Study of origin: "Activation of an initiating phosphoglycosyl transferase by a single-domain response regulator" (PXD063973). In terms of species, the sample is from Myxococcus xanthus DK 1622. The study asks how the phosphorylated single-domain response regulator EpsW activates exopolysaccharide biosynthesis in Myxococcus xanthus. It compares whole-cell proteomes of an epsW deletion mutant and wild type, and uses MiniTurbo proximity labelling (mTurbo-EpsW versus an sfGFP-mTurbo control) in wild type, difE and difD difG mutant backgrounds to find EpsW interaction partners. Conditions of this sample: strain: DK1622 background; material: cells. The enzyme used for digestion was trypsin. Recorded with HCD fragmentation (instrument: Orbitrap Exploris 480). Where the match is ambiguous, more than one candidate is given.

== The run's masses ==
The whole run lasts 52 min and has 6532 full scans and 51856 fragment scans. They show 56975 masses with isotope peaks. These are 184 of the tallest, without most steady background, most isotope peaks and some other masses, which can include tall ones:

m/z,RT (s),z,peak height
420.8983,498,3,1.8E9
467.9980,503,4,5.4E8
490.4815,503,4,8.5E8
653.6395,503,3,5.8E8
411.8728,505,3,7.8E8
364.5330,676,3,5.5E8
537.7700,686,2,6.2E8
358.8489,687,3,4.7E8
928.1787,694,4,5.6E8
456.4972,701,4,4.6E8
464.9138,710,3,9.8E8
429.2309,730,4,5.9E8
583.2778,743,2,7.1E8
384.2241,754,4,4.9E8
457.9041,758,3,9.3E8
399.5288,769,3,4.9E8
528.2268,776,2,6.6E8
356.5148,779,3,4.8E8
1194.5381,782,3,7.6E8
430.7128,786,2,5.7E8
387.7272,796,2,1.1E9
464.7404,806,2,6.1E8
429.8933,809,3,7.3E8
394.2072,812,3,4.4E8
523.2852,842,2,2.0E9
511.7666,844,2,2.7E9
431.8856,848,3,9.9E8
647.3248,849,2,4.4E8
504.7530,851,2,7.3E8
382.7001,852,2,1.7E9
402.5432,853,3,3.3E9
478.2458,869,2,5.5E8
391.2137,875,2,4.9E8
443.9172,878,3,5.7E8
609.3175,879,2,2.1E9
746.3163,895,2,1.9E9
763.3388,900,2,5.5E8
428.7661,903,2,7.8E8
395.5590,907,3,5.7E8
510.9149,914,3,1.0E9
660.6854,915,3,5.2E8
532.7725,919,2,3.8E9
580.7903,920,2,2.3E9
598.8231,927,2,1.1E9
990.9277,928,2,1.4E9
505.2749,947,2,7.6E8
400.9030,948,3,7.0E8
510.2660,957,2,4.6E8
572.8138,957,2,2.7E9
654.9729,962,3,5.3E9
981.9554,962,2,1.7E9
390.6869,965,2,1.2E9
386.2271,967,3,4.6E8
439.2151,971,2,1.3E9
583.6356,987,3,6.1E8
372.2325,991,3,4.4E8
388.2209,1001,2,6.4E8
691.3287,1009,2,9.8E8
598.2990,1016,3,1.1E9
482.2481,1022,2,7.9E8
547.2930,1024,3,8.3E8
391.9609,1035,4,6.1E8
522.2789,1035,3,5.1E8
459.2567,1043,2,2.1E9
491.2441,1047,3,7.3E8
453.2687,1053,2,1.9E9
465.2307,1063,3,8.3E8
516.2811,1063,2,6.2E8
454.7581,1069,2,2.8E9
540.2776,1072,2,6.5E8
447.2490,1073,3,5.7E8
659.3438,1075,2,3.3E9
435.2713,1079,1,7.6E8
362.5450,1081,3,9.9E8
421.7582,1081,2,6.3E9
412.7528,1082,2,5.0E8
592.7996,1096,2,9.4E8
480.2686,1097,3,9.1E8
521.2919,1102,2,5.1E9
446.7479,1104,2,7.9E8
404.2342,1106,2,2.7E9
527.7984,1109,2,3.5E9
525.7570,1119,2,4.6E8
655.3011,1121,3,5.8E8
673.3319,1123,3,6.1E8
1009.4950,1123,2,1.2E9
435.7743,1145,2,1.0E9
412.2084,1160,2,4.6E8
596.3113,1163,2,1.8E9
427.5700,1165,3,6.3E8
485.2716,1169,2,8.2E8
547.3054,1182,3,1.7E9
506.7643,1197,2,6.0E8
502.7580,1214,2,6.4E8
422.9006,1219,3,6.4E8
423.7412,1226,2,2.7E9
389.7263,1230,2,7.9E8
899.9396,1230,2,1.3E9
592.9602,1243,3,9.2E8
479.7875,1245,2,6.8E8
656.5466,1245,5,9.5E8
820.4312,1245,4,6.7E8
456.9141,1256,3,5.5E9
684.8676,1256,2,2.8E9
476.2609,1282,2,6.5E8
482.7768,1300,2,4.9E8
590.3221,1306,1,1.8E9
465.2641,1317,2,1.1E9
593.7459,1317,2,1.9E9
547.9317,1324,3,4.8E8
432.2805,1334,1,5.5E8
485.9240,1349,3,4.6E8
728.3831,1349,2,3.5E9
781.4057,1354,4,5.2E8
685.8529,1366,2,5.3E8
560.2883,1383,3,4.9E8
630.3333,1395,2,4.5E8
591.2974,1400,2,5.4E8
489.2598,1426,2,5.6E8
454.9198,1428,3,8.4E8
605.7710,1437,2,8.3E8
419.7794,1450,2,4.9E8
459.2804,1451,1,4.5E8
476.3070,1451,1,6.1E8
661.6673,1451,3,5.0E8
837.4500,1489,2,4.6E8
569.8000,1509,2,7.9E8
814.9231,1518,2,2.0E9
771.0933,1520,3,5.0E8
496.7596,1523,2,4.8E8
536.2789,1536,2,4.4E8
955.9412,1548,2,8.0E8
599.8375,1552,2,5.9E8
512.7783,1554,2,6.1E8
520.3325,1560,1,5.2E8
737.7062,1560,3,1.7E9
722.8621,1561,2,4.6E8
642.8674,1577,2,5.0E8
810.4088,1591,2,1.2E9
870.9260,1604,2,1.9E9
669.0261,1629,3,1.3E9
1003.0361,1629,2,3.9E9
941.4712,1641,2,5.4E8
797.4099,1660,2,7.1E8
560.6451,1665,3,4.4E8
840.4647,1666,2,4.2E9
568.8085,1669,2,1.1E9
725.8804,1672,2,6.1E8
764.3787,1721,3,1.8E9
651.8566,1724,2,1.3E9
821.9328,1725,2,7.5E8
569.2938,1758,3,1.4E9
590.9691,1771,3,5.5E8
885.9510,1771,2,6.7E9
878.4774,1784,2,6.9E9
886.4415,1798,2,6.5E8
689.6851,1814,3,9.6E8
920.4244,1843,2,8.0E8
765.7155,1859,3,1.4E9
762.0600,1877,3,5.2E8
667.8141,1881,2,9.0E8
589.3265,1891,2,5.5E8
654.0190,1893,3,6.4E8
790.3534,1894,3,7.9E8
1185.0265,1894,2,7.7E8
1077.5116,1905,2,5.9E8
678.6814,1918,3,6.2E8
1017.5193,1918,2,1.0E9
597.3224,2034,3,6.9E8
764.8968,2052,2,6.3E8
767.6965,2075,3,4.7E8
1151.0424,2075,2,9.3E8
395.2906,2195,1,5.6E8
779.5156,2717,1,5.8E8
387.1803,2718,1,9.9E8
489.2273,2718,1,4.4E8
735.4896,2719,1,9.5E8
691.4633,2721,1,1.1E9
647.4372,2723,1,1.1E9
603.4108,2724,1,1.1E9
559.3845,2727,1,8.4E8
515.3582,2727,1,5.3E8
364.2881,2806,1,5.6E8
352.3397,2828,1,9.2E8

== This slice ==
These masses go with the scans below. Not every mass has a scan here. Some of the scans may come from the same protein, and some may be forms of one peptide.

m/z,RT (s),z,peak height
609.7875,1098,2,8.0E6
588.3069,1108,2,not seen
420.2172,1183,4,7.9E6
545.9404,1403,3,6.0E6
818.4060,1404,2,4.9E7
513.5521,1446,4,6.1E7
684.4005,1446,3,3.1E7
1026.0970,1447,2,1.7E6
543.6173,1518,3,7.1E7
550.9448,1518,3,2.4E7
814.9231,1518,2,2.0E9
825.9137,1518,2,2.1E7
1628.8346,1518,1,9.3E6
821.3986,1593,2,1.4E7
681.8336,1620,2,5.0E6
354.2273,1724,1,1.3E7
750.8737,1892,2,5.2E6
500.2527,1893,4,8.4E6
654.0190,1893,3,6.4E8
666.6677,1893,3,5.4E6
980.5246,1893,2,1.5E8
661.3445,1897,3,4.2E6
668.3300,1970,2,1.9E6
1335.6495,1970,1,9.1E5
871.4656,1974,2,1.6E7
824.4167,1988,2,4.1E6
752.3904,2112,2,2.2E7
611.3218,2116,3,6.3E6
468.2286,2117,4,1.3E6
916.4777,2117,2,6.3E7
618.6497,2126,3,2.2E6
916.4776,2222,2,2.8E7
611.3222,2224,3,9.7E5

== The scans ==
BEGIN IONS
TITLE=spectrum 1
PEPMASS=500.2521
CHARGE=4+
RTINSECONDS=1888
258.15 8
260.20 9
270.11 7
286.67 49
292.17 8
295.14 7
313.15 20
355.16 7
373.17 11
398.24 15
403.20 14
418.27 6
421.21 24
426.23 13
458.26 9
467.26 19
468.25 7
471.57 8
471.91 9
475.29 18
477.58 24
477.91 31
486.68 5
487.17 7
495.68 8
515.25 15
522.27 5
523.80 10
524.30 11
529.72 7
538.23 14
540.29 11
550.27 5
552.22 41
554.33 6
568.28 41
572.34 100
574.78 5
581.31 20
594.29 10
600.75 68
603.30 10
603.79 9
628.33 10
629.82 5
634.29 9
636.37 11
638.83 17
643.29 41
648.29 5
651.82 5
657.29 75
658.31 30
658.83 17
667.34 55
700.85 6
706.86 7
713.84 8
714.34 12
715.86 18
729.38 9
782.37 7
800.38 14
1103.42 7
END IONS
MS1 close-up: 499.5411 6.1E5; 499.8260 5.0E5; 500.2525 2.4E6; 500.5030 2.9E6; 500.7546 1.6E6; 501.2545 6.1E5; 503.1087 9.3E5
Ion assignments: 572.34 y6, 657.29 b11 2+, 600.75 b10 2+, 667.34 y13 2+, 286.67 y6 2+, 568.28 b4, 552.22 b9 2+, 421.21 b3, 581.31 y11 2+, 313.15 int. PGSA, 715.86 y14 2+, 475.29 y5, 638.83 y12 2+, 658.83 y13-NH3 2+, 403.20 b3-H2O, 426.23 int. PGSAL, 714.34 b12 2+ iso1, 458.26 y5-NH3, 260.20 y2, 292.17 b2, 495.68 b8 2+, 713.84 b12 2+, 782.37 b14-NH3 2+, 487.17 b8-NH3 2+, 270.11 int. PGD, 706.86 y14-H2O 2+, 554.33 y6-H2O, 418.27 y4, 550.27 b4-H2O, 629.82 y12-H2O 2+, 486.68 b8-H2O 2+
Candidate: KYEFPGDDIPIIPGSALK and a calcium ion in place of two protons (+37.947 Da), position not fixed by the fragments
Probability: 0.90

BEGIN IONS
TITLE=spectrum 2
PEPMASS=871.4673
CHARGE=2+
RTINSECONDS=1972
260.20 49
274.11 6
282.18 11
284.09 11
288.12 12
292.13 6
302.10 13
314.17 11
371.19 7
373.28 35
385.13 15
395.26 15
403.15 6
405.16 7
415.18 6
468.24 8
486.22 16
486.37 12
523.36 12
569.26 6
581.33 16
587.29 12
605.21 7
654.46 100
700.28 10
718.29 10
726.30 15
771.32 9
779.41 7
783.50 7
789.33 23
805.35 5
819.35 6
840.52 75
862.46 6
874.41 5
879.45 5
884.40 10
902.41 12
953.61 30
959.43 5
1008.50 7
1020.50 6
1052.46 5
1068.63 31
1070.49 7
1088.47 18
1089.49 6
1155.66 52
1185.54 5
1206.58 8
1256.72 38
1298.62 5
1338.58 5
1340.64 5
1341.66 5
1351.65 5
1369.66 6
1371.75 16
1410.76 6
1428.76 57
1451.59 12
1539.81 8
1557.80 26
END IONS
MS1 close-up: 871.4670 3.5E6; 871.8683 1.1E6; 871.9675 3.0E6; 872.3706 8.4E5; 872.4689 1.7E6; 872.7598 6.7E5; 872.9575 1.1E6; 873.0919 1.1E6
Ion assignments: 654.46 y6, 840.52 y8, 1428.76 y14, 1155.66 y11, 260.20 y2, 1256.72 y12, 373.28 y3, 1068.63 y10, 953.61 y9, 1557.80 y15, 789.33 b8, 1088.47 b11, 486.22 b5, 1371.75 y13, 395.26 int. PAIL, 302.10 int. EGD, 523.36 int. PAILK, 902.41 b9, 486.37 y4, 284.09 int. EGD-H2O, 282.18 int. PAI, 314.17 b3, 884.40 b9-H2O, 771.32 b8-H2O, 783.50 y7, 779.41 y15 2+, 371.19 b4, 274.11 int. GDT, 415.18 int. LEGD, 569.26 b6-H2O, 862.46 prec-H2O 2+, 1410.76 y14-H2O, 874.41 a9, 1185.54 b12, 1351.65 b14-H2O, 959.43 b10
Candidate: ALEGDTSDIGEPAILKL
Probability: 0.99

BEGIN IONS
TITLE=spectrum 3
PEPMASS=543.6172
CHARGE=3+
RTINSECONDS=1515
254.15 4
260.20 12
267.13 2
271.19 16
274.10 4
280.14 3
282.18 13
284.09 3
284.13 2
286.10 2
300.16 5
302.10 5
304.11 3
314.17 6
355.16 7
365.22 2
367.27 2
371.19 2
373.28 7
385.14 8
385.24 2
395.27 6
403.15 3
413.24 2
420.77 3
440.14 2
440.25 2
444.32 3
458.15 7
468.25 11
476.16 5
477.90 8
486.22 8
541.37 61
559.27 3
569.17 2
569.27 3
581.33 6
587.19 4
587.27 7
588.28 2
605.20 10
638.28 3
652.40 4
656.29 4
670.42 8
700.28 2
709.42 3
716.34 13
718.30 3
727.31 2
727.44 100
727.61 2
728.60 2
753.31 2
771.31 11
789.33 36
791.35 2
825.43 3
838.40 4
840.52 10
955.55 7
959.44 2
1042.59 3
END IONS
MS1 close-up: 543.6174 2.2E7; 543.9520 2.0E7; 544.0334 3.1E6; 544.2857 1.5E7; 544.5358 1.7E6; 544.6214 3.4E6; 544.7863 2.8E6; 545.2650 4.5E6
Against scan 2, this peptide measures about 113.09 Da lighter. The peaks in common include scan 2's b3, b4, b5, b8 and b10. Shifted by that mass: that scan's y3 to 260.20 (y2 here), y4 to 373.28 (y3 here), y6 to 541.37 (y5 here), y7 to 670.42 (y6 here), y8 to 727.44 (y7 here).
Ion assignments: 727.44 y7, 541.37 y5, 789.33 b8, 271.19 y5 2+, 282.18 int. PAI, 260.20 y2, 771.31 b8-H2O, 840.52 y8, 670.42 y6, 486.22 b5, 355.16 int. GEPA, 955.55 y9, 587.27 b6, 373.28 y3, 395.27 int. PAIL, 314.17 b3, 300.16 int. LEG, 302.10 int. EGD, 656.29 b7-H2O, 274.10 int. GDT, 652.40 y6-H2O, 284.09 int. EGD-H2O, 1042.59 y10, 304.11 int. DTS, 709.42 y7-H2O, 403.15 int. EGDT, 420.77 y8 2+, 444.32 y4, 559.27 a6, 959.44 b10, 286.10 int. DTS-H2O, 284.13 int. GEP, 371.19 b4
Candidate: ALEGDTSDIGEPAILK
Probability: 0.99

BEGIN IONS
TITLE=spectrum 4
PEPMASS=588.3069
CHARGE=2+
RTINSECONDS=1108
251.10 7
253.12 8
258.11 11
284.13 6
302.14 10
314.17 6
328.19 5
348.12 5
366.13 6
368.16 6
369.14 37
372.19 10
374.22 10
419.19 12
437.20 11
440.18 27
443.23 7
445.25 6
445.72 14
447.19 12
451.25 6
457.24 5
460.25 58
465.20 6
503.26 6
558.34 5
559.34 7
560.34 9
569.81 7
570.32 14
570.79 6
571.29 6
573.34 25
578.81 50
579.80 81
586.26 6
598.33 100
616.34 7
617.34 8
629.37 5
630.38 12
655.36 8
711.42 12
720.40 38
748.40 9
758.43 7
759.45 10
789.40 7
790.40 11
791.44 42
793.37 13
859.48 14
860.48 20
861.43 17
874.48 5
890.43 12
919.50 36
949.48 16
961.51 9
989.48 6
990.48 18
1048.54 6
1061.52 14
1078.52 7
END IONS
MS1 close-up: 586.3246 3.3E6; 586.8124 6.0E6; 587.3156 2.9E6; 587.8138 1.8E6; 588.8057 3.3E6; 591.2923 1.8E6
Ion assignments: 598.33 y5, 579.80 prec-NH3 2+, 711.42 y6, 447.19 b4-H2O, 437.20 a4, 302.14 b3, 961.51 y8, 465.20 b4, 366.13 int. DSY, 284.13 b3-H2O, 874.48 y7, 348.12 int. DSY-H2O
Candidate: VDSYIPTPQR
Probability: 0.75

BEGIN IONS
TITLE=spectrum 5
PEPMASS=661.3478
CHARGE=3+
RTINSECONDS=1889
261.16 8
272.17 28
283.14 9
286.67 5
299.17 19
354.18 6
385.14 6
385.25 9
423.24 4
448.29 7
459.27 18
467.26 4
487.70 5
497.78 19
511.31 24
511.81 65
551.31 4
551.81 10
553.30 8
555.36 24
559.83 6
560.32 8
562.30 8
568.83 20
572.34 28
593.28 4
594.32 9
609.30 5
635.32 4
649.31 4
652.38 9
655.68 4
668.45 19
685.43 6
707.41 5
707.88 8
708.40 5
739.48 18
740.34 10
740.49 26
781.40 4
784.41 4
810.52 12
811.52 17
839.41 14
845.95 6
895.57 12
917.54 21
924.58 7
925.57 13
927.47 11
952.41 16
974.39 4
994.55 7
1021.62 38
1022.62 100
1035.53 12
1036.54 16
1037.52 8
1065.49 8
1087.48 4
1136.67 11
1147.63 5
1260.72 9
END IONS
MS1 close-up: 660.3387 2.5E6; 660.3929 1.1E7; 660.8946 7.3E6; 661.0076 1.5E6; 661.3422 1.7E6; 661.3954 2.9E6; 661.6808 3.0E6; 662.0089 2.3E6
Ion assignments: 572.34 y6, 895.57 y9, 927.47 y17 2+, 707.88 y14 2+, 448.29 y9 2+, 685.43 y7, 845.95 y16 2+, 487.70 b8 2+, 286.67 y6 2+, 974.39 b8, 655.68 prec-NH3 3+, 1087.48 b9, 649.31 b11 2+
Candidate: KYEFPGDDIPIIPGSALK plus a sodium ion in place of a proton (+21.982 Da), site not determined
Probability: 0.40

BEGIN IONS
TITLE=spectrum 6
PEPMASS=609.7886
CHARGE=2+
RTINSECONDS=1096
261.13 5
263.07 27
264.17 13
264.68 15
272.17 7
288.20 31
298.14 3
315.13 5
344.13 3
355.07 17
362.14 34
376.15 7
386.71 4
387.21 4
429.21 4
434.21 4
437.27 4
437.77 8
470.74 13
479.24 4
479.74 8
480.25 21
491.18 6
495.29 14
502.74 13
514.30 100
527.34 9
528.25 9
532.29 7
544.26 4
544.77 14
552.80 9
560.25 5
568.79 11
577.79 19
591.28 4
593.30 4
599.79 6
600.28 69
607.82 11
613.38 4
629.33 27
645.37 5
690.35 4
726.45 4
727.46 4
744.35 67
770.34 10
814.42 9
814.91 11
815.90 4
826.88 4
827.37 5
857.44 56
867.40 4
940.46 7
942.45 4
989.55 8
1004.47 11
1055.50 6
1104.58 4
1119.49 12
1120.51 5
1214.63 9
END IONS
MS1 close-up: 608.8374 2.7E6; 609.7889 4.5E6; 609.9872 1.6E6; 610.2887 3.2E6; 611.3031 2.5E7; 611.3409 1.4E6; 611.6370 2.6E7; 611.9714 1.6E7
Ion assignments: 514.30 y4, 744.35 y6, 857.44 y7, 362.14 b3, 288.20 y2, 263.07 int. DM[Oxidation], 629.33 y5, 577.79 prec-CH4SO 2+, 470.74 y8-CH4SO 2+, 502.74 y8 2+, 1119.49 y9, 1004.47 y8, 376.15 int. DM[Oxidation]L, 1055.50 y9-CH4SO, 491.18 int. DM[Oxidation]LD, 261.13 int. M[Oxidation]L, 560.25 y9 2+, 344.13 b3-H2O, 298.14 b3-CH4SO
Candidate: VDM[Oxidation]LDDPELR
Probability: 0.99

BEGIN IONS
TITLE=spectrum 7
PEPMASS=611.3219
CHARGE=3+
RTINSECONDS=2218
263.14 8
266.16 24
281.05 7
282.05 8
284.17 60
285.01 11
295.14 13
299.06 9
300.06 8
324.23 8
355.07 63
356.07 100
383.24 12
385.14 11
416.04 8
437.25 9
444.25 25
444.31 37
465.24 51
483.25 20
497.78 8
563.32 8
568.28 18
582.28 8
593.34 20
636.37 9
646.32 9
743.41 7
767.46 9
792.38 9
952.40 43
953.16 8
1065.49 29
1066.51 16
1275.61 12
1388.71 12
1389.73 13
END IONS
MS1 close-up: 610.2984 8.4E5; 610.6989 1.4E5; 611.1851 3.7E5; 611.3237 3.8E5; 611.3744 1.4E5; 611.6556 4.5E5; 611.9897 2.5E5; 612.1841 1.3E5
Ion assignments: 952.40 b8, 1065.49 b9, 444.25 y5, 568.28 b4, 1275.61 b11, 1388.71 b12, 385.14 int. PGDD, 767.46 y8, 324.23 int. IPI
Candidate: KYEFPGDDIPIIPGSAL
Probability: 0.90

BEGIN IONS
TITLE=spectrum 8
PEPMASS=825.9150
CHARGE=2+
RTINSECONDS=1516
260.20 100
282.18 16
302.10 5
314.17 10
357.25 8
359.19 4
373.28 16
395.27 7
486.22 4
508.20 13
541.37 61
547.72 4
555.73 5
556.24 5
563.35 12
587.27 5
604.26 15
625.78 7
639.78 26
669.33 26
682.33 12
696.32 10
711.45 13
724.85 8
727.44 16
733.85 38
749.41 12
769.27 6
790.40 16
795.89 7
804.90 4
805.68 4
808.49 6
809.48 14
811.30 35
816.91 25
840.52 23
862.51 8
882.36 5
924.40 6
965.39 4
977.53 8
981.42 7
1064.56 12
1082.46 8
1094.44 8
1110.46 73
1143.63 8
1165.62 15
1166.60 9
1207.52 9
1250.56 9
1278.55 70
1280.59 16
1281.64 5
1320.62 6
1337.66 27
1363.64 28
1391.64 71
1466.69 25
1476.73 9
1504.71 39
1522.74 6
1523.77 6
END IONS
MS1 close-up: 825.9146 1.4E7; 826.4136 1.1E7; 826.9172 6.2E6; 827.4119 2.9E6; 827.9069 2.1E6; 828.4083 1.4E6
Compared with scan 3, this peptide measures about 21.99 Da heavier. Shared peaks include that scan's b3, b5, b6, y2, y3, y5, y7 and y8. Moved by the same mass: scan 3's b8 to 811.30, b10 to 981.42, y9 to 977.53, y10 to 1064.56.
Ion assignments: 260.20 y2, 1110.46 b11, 1391.64 b14, 1278.55 b13, 541.37 y5, 1504.71 b15, 733.85 y14 2+, 811.30 b8, 1363.64 a14, 1337.66 y13, 669.33 y13 2+, 816.91 prec-H2O 2+, 1466.69 y14, 840.52 y8, 727.44 y7, 790.40 y15 2+, 373.28 y3, 282.18 int. PAI, 1165.62 y11, 1064.56 y10, 314.17 b3, 724.85 y14-H2O 2+, 977.53 y9, 1082.46 a11, 395.27 int. PAIL, 981.42 b10, 924.40 b9, 587.27 b6, 302.10 int. EGD, 486.22 b5
Candidate: ALEGDTSDIGEPAILK with a sodium ion in place of a proton (+21.982 Da); the site is not settled
Probability: 0.90

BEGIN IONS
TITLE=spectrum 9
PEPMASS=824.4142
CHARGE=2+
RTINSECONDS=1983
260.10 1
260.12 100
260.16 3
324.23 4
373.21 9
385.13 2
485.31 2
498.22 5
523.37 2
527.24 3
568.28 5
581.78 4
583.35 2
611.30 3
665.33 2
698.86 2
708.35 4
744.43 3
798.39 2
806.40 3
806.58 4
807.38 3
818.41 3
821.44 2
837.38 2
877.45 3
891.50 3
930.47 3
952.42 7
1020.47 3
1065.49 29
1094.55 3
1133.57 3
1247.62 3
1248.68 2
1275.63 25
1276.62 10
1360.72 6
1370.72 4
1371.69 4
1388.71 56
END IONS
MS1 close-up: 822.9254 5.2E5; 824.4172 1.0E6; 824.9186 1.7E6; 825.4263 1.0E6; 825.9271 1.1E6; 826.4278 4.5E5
Against scan 7, the neutral mass is about 184.13 Da lighter. Shared peaks include that scan's b4, b8, b9, b11 and b12. Moved by the same mass: that scan's y5 to 260.12 (y3 here).
Ion assignments: 260.12 y3, 1388.71 b12, 1065.49 b9, 1275.63 b11, 373.21 y4, 952.42 b8, 1360.72 a12, 568.28 b4, 498.22 int. PGDDI, 581.78 b10 2+, 1371.69 b12-NH3, 1370.72 b12-H2O, 837.38 b7, 583.35 y6, 665.33 b5
Candidate: KYEFPGDDIPIIPGS
Probability: 0.99

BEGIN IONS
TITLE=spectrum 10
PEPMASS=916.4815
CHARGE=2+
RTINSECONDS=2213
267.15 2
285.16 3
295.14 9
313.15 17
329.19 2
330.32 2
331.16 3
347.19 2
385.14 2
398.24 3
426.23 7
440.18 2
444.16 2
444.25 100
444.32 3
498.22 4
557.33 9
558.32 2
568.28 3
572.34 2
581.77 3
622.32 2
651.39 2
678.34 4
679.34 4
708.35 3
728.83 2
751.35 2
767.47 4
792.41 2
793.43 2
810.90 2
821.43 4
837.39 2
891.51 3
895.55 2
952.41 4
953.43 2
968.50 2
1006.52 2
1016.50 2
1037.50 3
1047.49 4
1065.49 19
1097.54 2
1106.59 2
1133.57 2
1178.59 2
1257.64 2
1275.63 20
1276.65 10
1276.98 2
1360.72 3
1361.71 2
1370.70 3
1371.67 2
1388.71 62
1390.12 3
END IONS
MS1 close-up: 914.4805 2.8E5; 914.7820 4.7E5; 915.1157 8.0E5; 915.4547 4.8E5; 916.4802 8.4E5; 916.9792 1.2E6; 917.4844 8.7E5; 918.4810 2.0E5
Same neutral mass as scan 7, at another charge and at about the same time. Recurring here: that scan's b4, b8, b9, b11, b12, y5 and y8.
Ion assignments: 444.25 y5, 1388.71 b12, 1275.63 b11, 1065.49 b9, 313.15 int. PGSA, 557.33 y6, 426.23 y5-H2O, 498.22 int. PGDDI, 767.47 y8, 952.41 b8, 1047.49 b9-H2O, 1360.72 a12, 568.28 b4, 1037.50 a9, 581.77 b10 2+, 1370.70 b12-H2O, 1371.67 b12-NH3, 385.14 int. PGDD, 1257.64 b11-H2O, 837.39 b7, 440.18 int. YEF, 347.19 y4
Candidate: KYEFPGDDIPIIPGSAL
Probability: 0.99

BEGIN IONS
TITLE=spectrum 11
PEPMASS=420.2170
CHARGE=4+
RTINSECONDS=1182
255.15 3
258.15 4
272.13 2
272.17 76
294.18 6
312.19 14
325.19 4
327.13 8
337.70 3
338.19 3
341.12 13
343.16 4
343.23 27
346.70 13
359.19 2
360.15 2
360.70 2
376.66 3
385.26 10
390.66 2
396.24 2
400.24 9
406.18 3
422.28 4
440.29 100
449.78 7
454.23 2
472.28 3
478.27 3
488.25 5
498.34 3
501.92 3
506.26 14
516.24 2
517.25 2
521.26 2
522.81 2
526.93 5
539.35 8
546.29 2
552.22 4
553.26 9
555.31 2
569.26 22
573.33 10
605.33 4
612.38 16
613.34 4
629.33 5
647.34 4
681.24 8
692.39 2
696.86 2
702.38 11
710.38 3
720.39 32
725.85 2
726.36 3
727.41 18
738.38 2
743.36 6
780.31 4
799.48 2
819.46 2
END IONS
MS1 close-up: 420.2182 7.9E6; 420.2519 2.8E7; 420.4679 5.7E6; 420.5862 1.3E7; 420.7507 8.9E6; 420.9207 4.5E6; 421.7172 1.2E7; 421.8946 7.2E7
Ion assignments: 400.24 y7 2+, 681.24 b6, 449.78 y8 2+, 526.93 y14 3+, 258.15 a3, 780.31 b7, 696.86 y12 2+, 555.31 y10-NH3 2+, 799.48 y7, 359.19 y3-NH3
Candidate: VGEEVEVVGLRPTQK and a calcium ion in place of two protons (+37.947 Da), position not fixed by the fragments
Probability: 0.40

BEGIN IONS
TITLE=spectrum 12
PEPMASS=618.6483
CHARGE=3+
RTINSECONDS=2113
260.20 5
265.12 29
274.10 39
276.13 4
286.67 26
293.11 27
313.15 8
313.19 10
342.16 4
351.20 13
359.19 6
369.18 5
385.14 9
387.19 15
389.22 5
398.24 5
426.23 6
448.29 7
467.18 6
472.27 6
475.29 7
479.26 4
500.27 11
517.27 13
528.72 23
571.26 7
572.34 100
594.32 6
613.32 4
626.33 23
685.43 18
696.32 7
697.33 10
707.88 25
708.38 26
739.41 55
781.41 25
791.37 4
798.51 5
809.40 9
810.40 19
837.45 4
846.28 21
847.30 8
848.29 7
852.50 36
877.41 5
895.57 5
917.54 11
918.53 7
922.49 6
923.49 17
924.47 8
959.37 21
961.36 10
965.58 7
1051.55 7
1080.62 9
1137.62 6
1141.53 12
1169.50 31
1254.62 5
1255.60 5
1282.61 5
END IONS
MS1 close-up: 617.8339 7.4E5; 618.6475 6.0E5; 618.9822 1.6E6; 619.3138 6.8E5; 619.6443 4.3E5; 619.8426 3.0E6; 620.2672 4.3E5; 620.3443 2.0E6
Compared with scan 1, the neutral mass is about 144.06 Da lighter. Shared peaks include scan 1's y2, y5, y6 and y6 2+.
Ion assignments: 572.34 y6, 1169.50 b10, 265.12 a2, 293.11 b2, 708.38 y14 2+ iso1, 286.67 y6 2+, 781.41 y15 2+, 707.88 y14 2+, 959.37 b8, 846.28 b7, 685.43 y7, 475.29 y5, 448.29 y9 2+, 798.51 y8, 1282.61 b11, 895.57 y9, 260.20 y2
Candidate: YEFPGDDIPIIPGSALK and a sodium ion in place of a proton (+21.982 Da), position not fixed by the fragments
Probability: 0.90

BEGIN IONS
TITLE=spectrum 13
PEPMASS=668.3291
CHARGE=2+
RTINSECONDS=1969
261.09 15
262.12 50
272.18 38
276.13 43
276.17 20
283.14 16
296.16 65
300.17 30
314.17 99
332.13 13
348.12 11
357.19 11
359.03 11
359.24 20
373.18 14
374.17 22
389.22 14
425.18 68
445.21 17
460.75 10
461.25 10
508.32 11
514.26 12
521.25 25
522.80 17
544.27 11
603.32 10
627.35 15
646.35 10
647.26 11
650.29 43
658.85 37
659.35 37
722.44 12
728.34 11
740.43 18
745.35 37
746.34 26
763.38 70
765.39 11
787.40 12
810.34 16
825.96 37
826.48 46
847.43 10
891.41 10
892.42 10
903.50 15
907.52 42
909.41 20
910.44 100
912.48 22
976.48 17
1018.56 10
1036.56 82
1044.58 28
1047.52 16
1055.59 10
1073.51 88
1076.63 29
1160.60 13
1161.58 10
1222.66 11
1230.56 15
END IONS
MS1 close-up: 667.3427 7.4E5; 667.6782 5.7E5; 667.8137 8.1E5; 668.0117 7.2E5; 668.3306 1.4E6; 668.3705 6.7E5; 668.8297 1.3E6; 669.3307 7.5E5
Ion assignments: 314.17 y3, 1073.51 y10-H2O, 296.16 y3-H2O, 659.35 y6-H2O, 746.34 b7, 374.17 b3, 909.41 b8, 445.21 b4, 332.13 int. MEA, 544.27 b5, 728.34 b7-H2O, 891.41 b8-H2O
Candidate: LMEAVDSYIPTP
Probability: 0.99

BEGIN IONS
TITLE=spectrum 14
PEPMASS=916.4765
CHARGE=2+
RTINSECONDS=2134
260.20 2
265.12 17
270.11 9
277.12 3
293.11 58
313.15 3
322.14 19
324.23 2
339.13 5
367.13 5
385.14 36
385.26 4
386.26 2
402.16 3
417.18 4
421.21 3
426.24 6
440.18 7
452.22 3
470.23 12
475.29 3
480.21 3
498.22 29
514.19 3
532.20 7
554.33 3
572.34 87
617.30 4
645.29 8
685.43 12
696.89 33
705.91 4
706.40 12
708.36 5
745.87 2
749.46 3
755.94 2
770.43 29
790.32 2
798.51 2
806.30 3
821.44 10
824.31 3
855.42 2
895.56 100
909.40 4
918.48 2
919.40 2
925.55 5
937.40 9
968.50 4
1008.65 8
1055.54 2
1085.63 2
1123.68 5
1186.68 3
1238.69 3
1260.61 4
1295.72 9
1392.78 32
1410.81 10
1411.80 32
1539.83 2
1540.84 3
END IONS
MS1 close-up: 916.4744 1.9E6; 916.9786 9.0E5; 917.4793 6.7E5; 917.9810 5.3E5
Against scan 12, this peptide measures about 21.98 Da lighter. Recurring here: that scan's b2, y2, y5, y6, y7, y8 and y9. Shifted by that mass, divided by the ion's charge: scan 12's b7 to 824.31, b8 to 937.40, b11 to 1260.61, y14 2+ to 696.89, y15 2+ to 770.43.
Ion assignments: 895.56 y9, 572.34 y6, 293.11 b2, 385.14 int. PGDD, 696.89 y14 2+, 1392.78 y14, 498.22 int. PGDDI, 770.43 y15 2+, 265.12 a2, 685.43 y7, 937.40 b8, 270.11 int. PGD, 1295.72 y13, 1008.65 y10, 440.18 b3, 426.24 int. PGSAL, 1123.68 y11, 417.18 int. FPGD, 1260.61 b11, 909.40 a8, 277.12 int. EF, 313.15 int. PGSA, 806.30 b7-H2O, 824.31 b7, 1238.69 y12, 554.33 y6-H2O, 1540.84 y15 iso1, 475.29 y5, 1539.83 y15, 798.51 y8, 260.20 y2, 324.23 int. IPI
Candidate: YEFPGDDIPIIPGSALK
Probability: 0.99

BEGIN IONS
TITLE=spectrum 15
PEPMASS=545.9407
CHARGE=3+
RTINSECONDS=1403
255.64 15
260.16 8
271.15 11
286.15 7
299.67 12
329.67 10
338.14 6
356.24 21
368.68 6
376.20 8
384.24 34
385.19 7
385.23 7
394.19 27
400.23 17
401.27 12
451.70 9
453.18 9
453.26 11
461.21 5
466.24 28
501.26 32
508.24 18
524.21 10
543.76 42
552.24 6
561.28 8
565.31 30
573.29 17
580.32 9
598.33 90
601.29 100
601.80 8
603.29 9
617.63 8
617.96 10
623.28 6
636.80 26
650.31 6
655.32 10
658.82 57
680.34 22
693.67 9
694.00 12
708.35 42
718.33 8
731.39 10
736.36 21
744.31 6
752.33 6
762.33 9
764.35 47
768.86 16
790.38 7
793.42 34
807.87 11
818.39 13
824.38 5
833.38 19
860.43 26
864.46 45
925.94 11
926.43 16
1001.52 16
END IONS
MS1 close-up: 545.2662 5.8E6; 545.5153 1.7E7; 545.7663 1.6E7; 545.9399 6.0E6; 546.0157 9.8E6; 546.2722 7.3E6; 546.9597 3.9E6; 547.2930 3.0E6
Ion assignments: 598.33 y5, 508.24 y13 3+, 400.23 y3, 299.67 y5 2+, 580.32 y5-H2O, 762.33 b7, 286.15 y2-NH3, 461.21 b4
Candidate: LM[Oxidation]EAVDSYIPTPQR
Probability: 0.90
Further peaks fit a co-eluting peptide: RGGIC[Carbamidomethyl]GYVDAEHALDVGYAR (4+), giving 271.15 b3, 384.24 b4, 466.24 y4, 565.31 y5, 601.29 b6, 680.34 y6, 764.35 b7, 793.42 y7, 864.46 y8, 1001.52 y9

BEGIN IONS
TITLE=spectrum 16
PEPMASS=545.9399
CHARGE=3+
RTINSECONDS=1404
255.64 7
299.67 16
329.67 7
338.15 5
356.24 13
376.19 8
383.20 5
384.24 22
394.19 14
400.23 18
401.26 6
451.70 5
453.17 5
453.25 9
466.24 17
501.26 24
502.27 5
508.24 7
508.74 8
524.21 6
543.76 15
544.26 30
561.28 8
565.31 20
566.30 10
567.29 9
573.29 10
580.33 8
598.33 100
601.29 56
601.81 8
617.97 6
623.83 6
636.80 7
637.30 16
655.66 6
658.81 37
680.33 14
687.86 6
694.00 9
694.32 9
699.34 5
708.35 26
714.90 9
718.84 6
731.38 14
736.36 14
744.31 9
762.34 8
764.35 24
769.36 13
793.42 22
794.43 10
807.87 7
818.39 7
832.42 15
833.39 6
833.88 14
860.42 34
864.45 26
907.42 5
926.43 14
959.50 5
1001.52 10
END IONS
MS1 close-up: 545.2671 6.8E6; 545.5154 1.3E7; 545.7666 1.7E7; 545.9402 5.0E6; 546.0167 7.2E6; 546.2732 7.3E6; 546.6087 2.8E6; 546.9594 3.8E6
Same precursor as scan 15 and at about the same time. The peaks in common include scan 15's b7, y3, y5 and y5 2+.
Ion assignments: 598.33 y5, 400.23 y3, 299.67 y5 2+, 580.33 y5-H2O, 762.34 b7, 383.20 y3-NH3
Candidate: LM[Oxidation]EAVDSYIPTPQR
Probability: 0.90
Further peaks fit a co-eluting peptide: RGGIC[Carbamidomethyl]GYVDAEHALDVGYAR (4+), giving 384.24 b4, 466.24 y4, 544.26 b5, 565.31 y5, 601.29 b6, 680.33 y6, 764.35 b7, 793.42 y7, 864.45 y8, 1001.52 y9

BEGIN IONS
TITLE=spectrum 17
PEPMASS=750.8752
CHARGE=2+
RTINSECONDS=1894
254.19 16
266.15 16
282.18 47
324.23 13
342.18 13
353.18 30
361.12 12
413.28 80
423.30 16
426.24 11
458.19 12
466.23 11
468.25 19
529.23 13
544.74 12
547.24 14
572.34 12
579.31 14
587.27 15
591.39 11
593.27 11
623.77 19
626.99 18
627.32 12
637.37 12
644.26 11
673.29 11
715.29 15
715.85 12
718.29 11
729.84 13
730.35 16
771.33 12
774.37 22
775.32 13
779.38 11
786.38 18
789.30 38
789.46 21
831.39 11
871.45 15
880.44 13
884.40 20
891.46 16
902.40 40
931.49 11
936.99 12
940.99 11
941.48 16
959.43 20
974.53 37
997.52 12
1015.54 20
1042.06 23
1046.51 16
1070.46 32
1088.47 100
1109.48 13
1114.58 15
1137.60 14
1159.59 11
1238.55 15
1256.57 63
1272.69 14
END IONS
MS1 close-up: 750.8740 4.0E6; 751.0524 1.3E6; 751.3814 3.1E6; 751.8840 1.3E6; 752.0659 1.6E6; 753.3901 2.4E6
Relative to scan 3, the neutral mass is about 128.09 Da lighter. The peaks in common include that scan's b6 and b10. Shifted by that mass: that scan's y5 to 413.28 (y4 here).
Ion assignments: 1088.47 b11, 413.28 y4, 1256.57 b13, 282.18 int. PAI, 902.40 b9, 1070.46 b11-H2O, 353.18 b4-H2O, 959.43 b10, 1015.54 y10, 884.40 b9-H2O, 587.27 b6, 1238.55 b13-H2O, 997.52 y10-H2O
Candidate: ALEGDTSDIGEPAIL
Probability: 0.90

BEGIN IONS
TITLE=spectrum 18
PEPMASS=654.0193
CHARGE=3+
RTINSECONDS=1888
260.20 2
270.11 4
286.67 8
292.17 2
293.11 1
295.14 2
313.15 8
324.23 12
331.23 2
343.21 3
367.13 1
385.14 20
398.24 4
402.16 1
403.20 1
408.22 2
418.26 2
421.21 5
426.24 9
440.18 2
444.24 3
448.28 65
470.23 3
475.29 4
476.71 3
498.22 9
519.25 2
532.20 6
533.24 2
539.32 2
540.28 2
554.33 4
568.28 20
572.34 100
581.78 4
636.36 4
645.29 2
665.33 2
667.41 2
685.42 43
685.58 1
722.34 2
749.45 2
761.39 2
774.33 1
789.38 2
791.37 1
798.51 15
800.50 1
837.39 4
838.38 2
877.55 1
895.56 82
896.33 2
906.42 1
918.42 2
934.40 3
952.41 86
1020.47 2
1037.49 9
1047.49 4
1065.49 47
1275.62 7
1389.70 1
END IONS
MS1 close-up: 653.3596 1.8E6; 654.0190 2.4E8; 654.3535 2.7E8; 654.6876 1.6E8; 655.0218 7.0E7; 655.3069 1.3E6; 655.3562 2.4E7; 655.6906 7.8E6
Relative to scan 1, this peptide measures about 37.94 Da lighter. Shared peaks include scan 1's b2, b3, b4, y2, y4, y5, y6 and y6 2+. Shifted by that mass, divided by the ion's charge: scan 1's b8 2+ to 476.71, b10 2+ to 581.78.
Ion assignments: 572.34 y6, 952.41 b8, 895.56 y9, 448.28 y9 2+, 1065.49 b9, 685.42 y7, 568.28 b4, 385.14 int. PGDD, 798.51 y8, 324.23 int. IPI, 426.24 int. PGSAL, 498.22 int. PGDDI, 1037.49 a9, 286.67 y6 2+, 313.15 int. PGSA, 1275.62 b11, 421.21 b3, 270.11 int. PGD, 581.78 b10 2+, 1047.49 b9-H2O, 475.29 y5, 554.33 y6-H2O, 476.71 b8 2+, 934.40 b8-H2O, 343.21 y7 2+, 665.33 b5, 260.20 y2, 292.17 b2, 440.18 int. YEF, 418.26 y4, 331.23 y3, 540.28 a4, 667.41 y7-H2O, 722.34 b6, 403.20 b3-H2O, 293.11 int. YE, 877.55 y9-H2O
Candidate: KYEFPGDDIPIIPGSALK
Probability: 0.99

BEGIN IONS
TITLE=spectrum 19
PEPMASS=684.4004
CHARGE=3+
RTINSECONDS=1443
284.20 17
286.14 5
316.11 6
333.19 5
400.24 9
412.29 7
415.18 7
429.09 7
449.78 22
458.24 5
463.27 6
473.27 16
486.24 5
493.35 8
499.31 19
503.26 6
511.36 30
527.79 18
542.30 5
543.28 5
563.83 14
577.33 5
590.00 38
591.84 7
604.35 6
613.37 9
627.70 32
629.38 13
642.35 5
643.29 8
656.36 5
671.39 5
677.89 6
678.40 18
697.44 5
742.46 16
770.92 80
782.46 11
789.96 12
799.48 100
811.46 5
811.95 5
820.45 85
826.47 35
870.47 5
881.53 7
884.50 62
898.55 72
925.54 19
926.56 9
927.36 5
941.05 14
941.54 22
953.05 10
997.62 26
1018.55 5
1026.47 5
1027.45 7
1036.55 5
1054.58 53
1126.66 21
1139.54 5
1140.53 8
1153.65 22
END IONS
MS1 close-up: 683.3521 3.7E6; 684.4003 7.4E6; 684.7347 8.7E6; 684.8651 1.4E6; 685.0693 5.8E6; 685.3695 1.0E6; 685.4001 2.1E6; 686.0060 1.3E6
Ion assignments: 799.48 y7, 820.45 y15 2+, 770.92 y14 2+, 898.55 y8, 884.50 y16 2+, 1054.58 b10, 590.00 y16 3+, 826.47 b8, 627.70 y17 3+, 511.36 b5, 997.62 y9, 449.78 y8 2+, 941.54 y17 2+ iso1, 1153.65 b11, 1126.66 y10, 499.31 y9 2+, 925.54 b9, 527.79 b10 2+, 678.40 prec-H2O 3+, 284.20 b3, 473.27 y4, 742.46 y6, 941.05 y17 2+, 563.83 y10 2+, 629.38 y5, 789.96 b15 2+, 782.46 y7-NH3, 953.05 b18 2+, 400.24 y7 2+, 613.37 y11 2+, 493.35 b5-H2O, 412.29 b4, 881.53 y8-NH3, 415.18 int. VGEE, 316.11 int. GEE, 677.89 y12 2+, 463.27 b9 2+, 577.33 b11 2+, 811.95 y15-NH3 2+, 286.14 int. VGE
Candidate: GIIKVGEEVEVVGLRPTQK
Probability: 0.99

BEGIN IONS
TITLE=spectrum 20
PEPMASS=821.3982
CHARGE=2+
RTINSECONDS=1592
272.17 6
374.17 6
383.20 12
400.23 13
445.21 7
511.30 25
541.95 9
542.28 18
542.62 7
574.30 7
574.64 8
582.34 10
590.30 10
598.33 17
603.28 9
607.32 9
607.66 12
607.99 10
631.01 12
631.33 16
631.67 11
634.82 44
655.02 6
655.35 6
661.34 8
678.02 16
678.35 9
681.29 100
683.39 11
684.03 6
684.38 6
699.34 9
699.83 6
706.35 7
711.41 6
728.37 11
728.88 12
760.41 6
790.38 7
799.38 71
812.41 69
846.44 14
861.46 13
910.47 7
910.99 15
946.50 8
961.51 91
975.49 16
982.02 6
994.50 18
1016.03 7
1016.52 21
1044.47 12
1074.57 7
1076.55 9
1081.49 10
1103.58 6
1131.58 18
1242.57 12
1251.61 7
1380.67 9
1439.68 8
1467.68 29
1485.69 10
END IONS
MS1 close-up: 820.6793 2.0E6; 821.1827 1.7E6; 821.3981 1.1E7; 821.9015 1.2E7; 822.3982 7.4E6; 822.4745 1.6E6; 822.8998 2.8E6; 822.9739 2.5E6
Ion assignments: none made
Candidate: no reliable match

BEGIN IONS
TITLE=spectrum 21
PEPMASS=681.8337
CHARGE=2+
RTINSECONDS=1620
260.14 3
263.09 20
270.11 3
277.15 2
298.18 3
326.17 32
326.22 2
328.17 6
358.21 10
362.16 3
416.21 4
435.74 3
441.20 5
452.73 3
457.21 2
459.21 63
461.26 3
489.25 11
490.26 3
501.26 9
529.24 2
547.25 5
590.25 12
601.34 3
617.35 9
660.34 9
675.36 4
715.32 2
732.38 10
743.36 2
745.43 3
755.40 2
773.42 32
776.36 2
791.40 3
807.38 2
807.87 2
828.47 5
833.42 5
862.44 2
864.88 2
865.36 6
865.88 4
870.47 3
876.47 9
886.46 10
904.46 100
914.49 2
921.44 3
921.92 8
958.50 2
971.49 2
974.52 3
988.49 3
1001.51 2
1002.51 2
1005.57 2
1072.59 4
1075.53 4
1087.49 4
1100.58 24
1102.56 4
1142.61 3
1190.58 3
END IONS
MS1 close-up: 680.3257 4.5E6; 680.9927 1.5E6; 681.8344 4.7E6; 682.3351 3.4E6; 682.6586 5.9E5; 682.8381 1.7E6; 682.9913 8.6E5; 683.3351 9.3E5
Ion assignments: 904.46 b8, 459.21 y4, 326.17 int. PVE, 773.42 b7, 1100.58 b10, 263.09 y2, 590.25 y5, 489.25 int. PFLM, 886.46 b8-H2O, 358.21 int. PFL, 660.34 b6, 501.26 b9 2+, 328.17 int. MPV, 441.20 y4-H2O, 416.21 b4, 452.73 b8 2+, 745.43 a7, 1190.58 y10, 270.11 b3-H2O, 362.16 y3, 1002.51 b9 iso1, 457.21 int. MPVE, 1001.51 b9, 755.40 b7-H2O
Candidate: ATDKPFLMPVED
Probability: 0.99

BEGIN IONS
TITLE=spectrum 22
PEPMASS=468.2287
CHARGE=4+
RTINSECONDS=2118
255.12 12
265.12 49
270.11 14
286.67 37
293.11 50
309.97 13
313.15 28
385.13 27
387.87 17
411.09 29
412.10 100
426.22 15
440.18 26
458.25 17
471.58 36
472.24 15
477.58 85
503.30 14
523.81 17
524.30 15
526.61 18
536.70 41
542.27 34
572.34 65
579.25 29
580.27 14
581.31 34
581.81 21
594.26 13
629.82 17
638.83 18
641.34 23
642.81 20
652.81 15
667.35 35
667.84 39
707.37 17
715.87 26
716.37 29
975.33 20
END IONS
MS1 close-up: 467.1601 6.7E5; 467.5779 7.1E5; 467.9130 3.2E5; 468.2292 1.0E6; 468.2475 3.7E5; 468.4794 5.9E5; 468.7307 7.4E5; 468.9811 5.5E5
Ion assignments: 572.34 y6, 293.11 b2, 265.12 a2, 286.67 y6 2+, 667.35 y13 2+, 581.31 y11 2+, 716.37 y14 2+ iso1, 313.15 int. PGSA, 715.87 y14 2+, 440.18 b3, 975.33 b8, 638.83 y12 2+, 629.82 y12-H2O 2+, 270.11 int. PGD, 594.26 b5
Candidate: YEFPGDDIPIIPGSALK with a calcium ion in place of two protons (+37.947 Da); the site is not settled
Probability: 0.40

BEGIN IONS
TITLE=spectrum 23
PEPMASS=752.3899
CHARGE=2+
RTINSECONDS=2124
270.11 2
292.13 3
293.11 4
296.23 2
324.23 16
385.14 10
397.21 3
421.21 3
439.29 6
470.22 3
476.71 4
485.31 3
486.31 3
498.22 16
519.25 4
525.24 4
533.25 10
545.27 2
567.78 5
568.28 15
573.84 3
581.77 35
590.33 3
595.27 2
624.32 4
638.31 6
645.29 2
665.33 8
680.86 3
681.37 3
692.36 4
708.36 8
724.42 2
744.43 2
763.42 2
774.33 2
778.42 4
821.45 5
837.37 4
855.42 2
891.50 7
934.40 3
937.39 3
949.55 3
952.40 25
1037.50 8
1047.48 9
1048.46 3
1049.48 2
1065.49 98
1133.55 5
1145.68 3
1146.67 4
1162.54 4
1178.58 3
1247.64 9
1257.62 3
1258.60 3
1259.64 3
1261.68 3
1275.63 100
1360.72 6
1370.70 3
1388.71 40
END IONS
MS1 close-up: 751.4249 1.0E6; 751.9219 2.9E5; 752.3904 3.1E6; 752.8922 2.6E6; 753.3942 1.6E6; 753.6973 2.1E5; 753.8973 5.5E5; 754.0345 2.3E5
Against scan 9, this peptide measures about 144.05 Da lighter. Shared peaks include scan 9's b4, b5, b7, b8, b9, b10 2+, b11 and b12. Moved by the same mass: scan 9's y6 to 439.29 (y4 here).
Ion assignments: 1275.63 b11, 1065.49 b9, 1388.71 b12, 581.77 b10 2+, 952.40 b8, 498.22 int. PGDDI, 324.23 y3-H2O, 568.28 b4, 385.14 int. PGDD, 533.25 b9 2+, 1047.48 b9-H2O, 1247.64 a11, 665.33 b5, 1037.50 a9, 439.29 y4, 638.31 b11 2+, 1360.72 a12, 821.45 y8-H2O, 476.71 b8 2+, 1162.54 b10, 293.11 int. YE, 837.37 b7, 934.40 b8-H2O, 1257.62 b11-H2O, 1370.70 b12-H2O, 1258.60 b11-NH3, 1048.46 b9-NH3, 421.21 b3, 595.27 int. PGDDIP, 270.11 int. PGD
Candidate: KYEFPGDDIPIIP
Probability: 0.99

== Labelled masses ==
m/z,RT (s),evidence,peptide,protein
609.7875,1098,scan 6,VDM[Oxidation]LDDPELR,tuf1 (or a close relative)
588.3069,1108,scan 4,VDSYIPTPQR (uncertain),"tuf1 (or a close relative), if the peptide is right"
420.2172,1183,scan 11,VGEEVEVVGLRPTQK with a calcium ion in place of two protons (+37.947 Da); the site is not settled (only a guess),"tuf1 (or a close relative), if the peptide is right"
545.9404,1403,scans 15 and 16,LM[Oxidation]EAVDSYIPTPQR,tuf1 (or a close relative)
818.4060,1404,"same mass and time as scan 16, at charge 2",LM[Oxidation]EAVDSYIPTPQR,tuf1 (or a close relative)
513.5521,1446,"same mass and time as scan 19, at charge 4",GIIKVGEEVEVVGLRPTQK,tuf1 (or a close relative)
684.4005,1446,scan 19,GIIKVGEEVEVVGLRPTQK,tuf1 (or a close relative)
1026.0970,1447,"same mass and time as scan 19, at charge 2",GIIKVGEEVEVVGLRPTQK,tuf1 (or a close relative)
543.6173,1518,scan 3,ALEGDTSDIGEPAILK,tuf1 (or a close relative)
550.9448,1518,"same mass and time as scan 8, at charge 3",ALEGDTSDIGEPAILK with a sodium ion in place of a proton (+21.982 Da); the site is not settled,tuf1 (or a close relative)
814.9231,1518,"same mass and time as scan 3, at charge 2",ALEGDTSDIGEPAILK,tuf1 (or a close relative)
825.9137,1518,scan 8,"ALEGDTSDIGEPAILK plus a sodium ion in place of a proton (+21.982 Da), site not determined",tuf1 (or a close relative)
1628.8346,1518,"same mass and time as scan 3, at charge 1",ALEGDTSDIGEPAILK,tuf1 (or a close relative)
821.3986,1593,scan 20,unknown,-
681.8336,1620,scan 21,ATDKPFLMPVED,tuf1 (or a close relative)
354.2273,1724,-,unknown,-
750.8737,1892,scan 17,ALEGDTSDIGEPAIL,tuf1 (or a close relative)
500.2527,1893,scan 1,"KYEFPGDDIPIIPGSALK, carrying a calcium ion in place of two protons (+37.947 Da) at an undetermined site",tuf1 (or a close relative)
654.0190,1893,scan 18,KYEFPGDDIPIIPGSALK,tuf1 (or a close relative)
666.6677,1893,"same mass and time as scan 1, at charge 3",KYEFPGDDIPIIPGSALK with a calcium ion in place of two protons (+37.947 Da) (unlocalised),tuf1 (or a close relative)
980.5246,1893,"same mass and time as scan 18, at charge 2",KYEFPGDDIPIIPGSALK,tuf1 (or a close relative)
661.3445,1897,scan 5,KYEFPGDDIPIIPGSALK + a sodium ion in place of a proton (+21.982 Da) (site open) (only a guess),"tuf1 (or a close relative), if the peptide is right"
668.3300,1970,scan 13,LMEAVDSYIPTP,tuf1 (or a close relative)
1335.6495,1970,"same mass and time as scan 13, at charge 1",LMEAVDSYIPTP,tuf1 (or a close relative)
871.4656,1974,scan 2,ALEGDTSDIGEPAILKL,tuf1 (or a close relative)
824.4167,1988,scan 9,KYEFPGDDIPIIPGS,tuf1 (or a close relative)
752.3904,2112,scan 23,KYEFPGDDIPIIP,tuf1 (or a close relative)
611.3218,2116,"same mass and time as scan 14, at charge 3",YEFPGDDIPIIPGSALK,tuf1 (or a close relative)
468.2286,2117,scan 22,YEFPGDDIPIIPGSALK with a calcium ion in place of two protons (+37.947 Da) (unlocalised) (only a guess),"tuf1 (or a close relative), if the peptide is right"
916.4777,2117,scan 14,YEFPGDDIPIIPGSALK,tuf1 (or a close relative)
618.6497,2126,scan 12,"YEFPGDDIPIIPGSALK, carrying a sodium ion in place of a proton (+21.982 Da) at an undetermined site",tuf1 (or a close relative)
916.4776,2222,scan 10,KYEFPGDDIPIIPGSAL,tuf1 (or a close relative)
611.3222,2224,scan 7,KYEFPGDDIPIIPGSAL,tuf1 (or a close relative)

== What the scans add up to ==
- Scans 1, 2, 3, 6, 7, 8, 9, 10, 12, 13, 14, 15, 16, 17, 18, 19, 21 and 23: 13 peptides of Elongation factor Tu 1 (tuf1, Q1D7V1). These scans cover residues 138-147, 160-219 and 237-255 of its 396 residues. Each could also come from a close relative. Scans 4, 5, 11 and 22 may belong here too.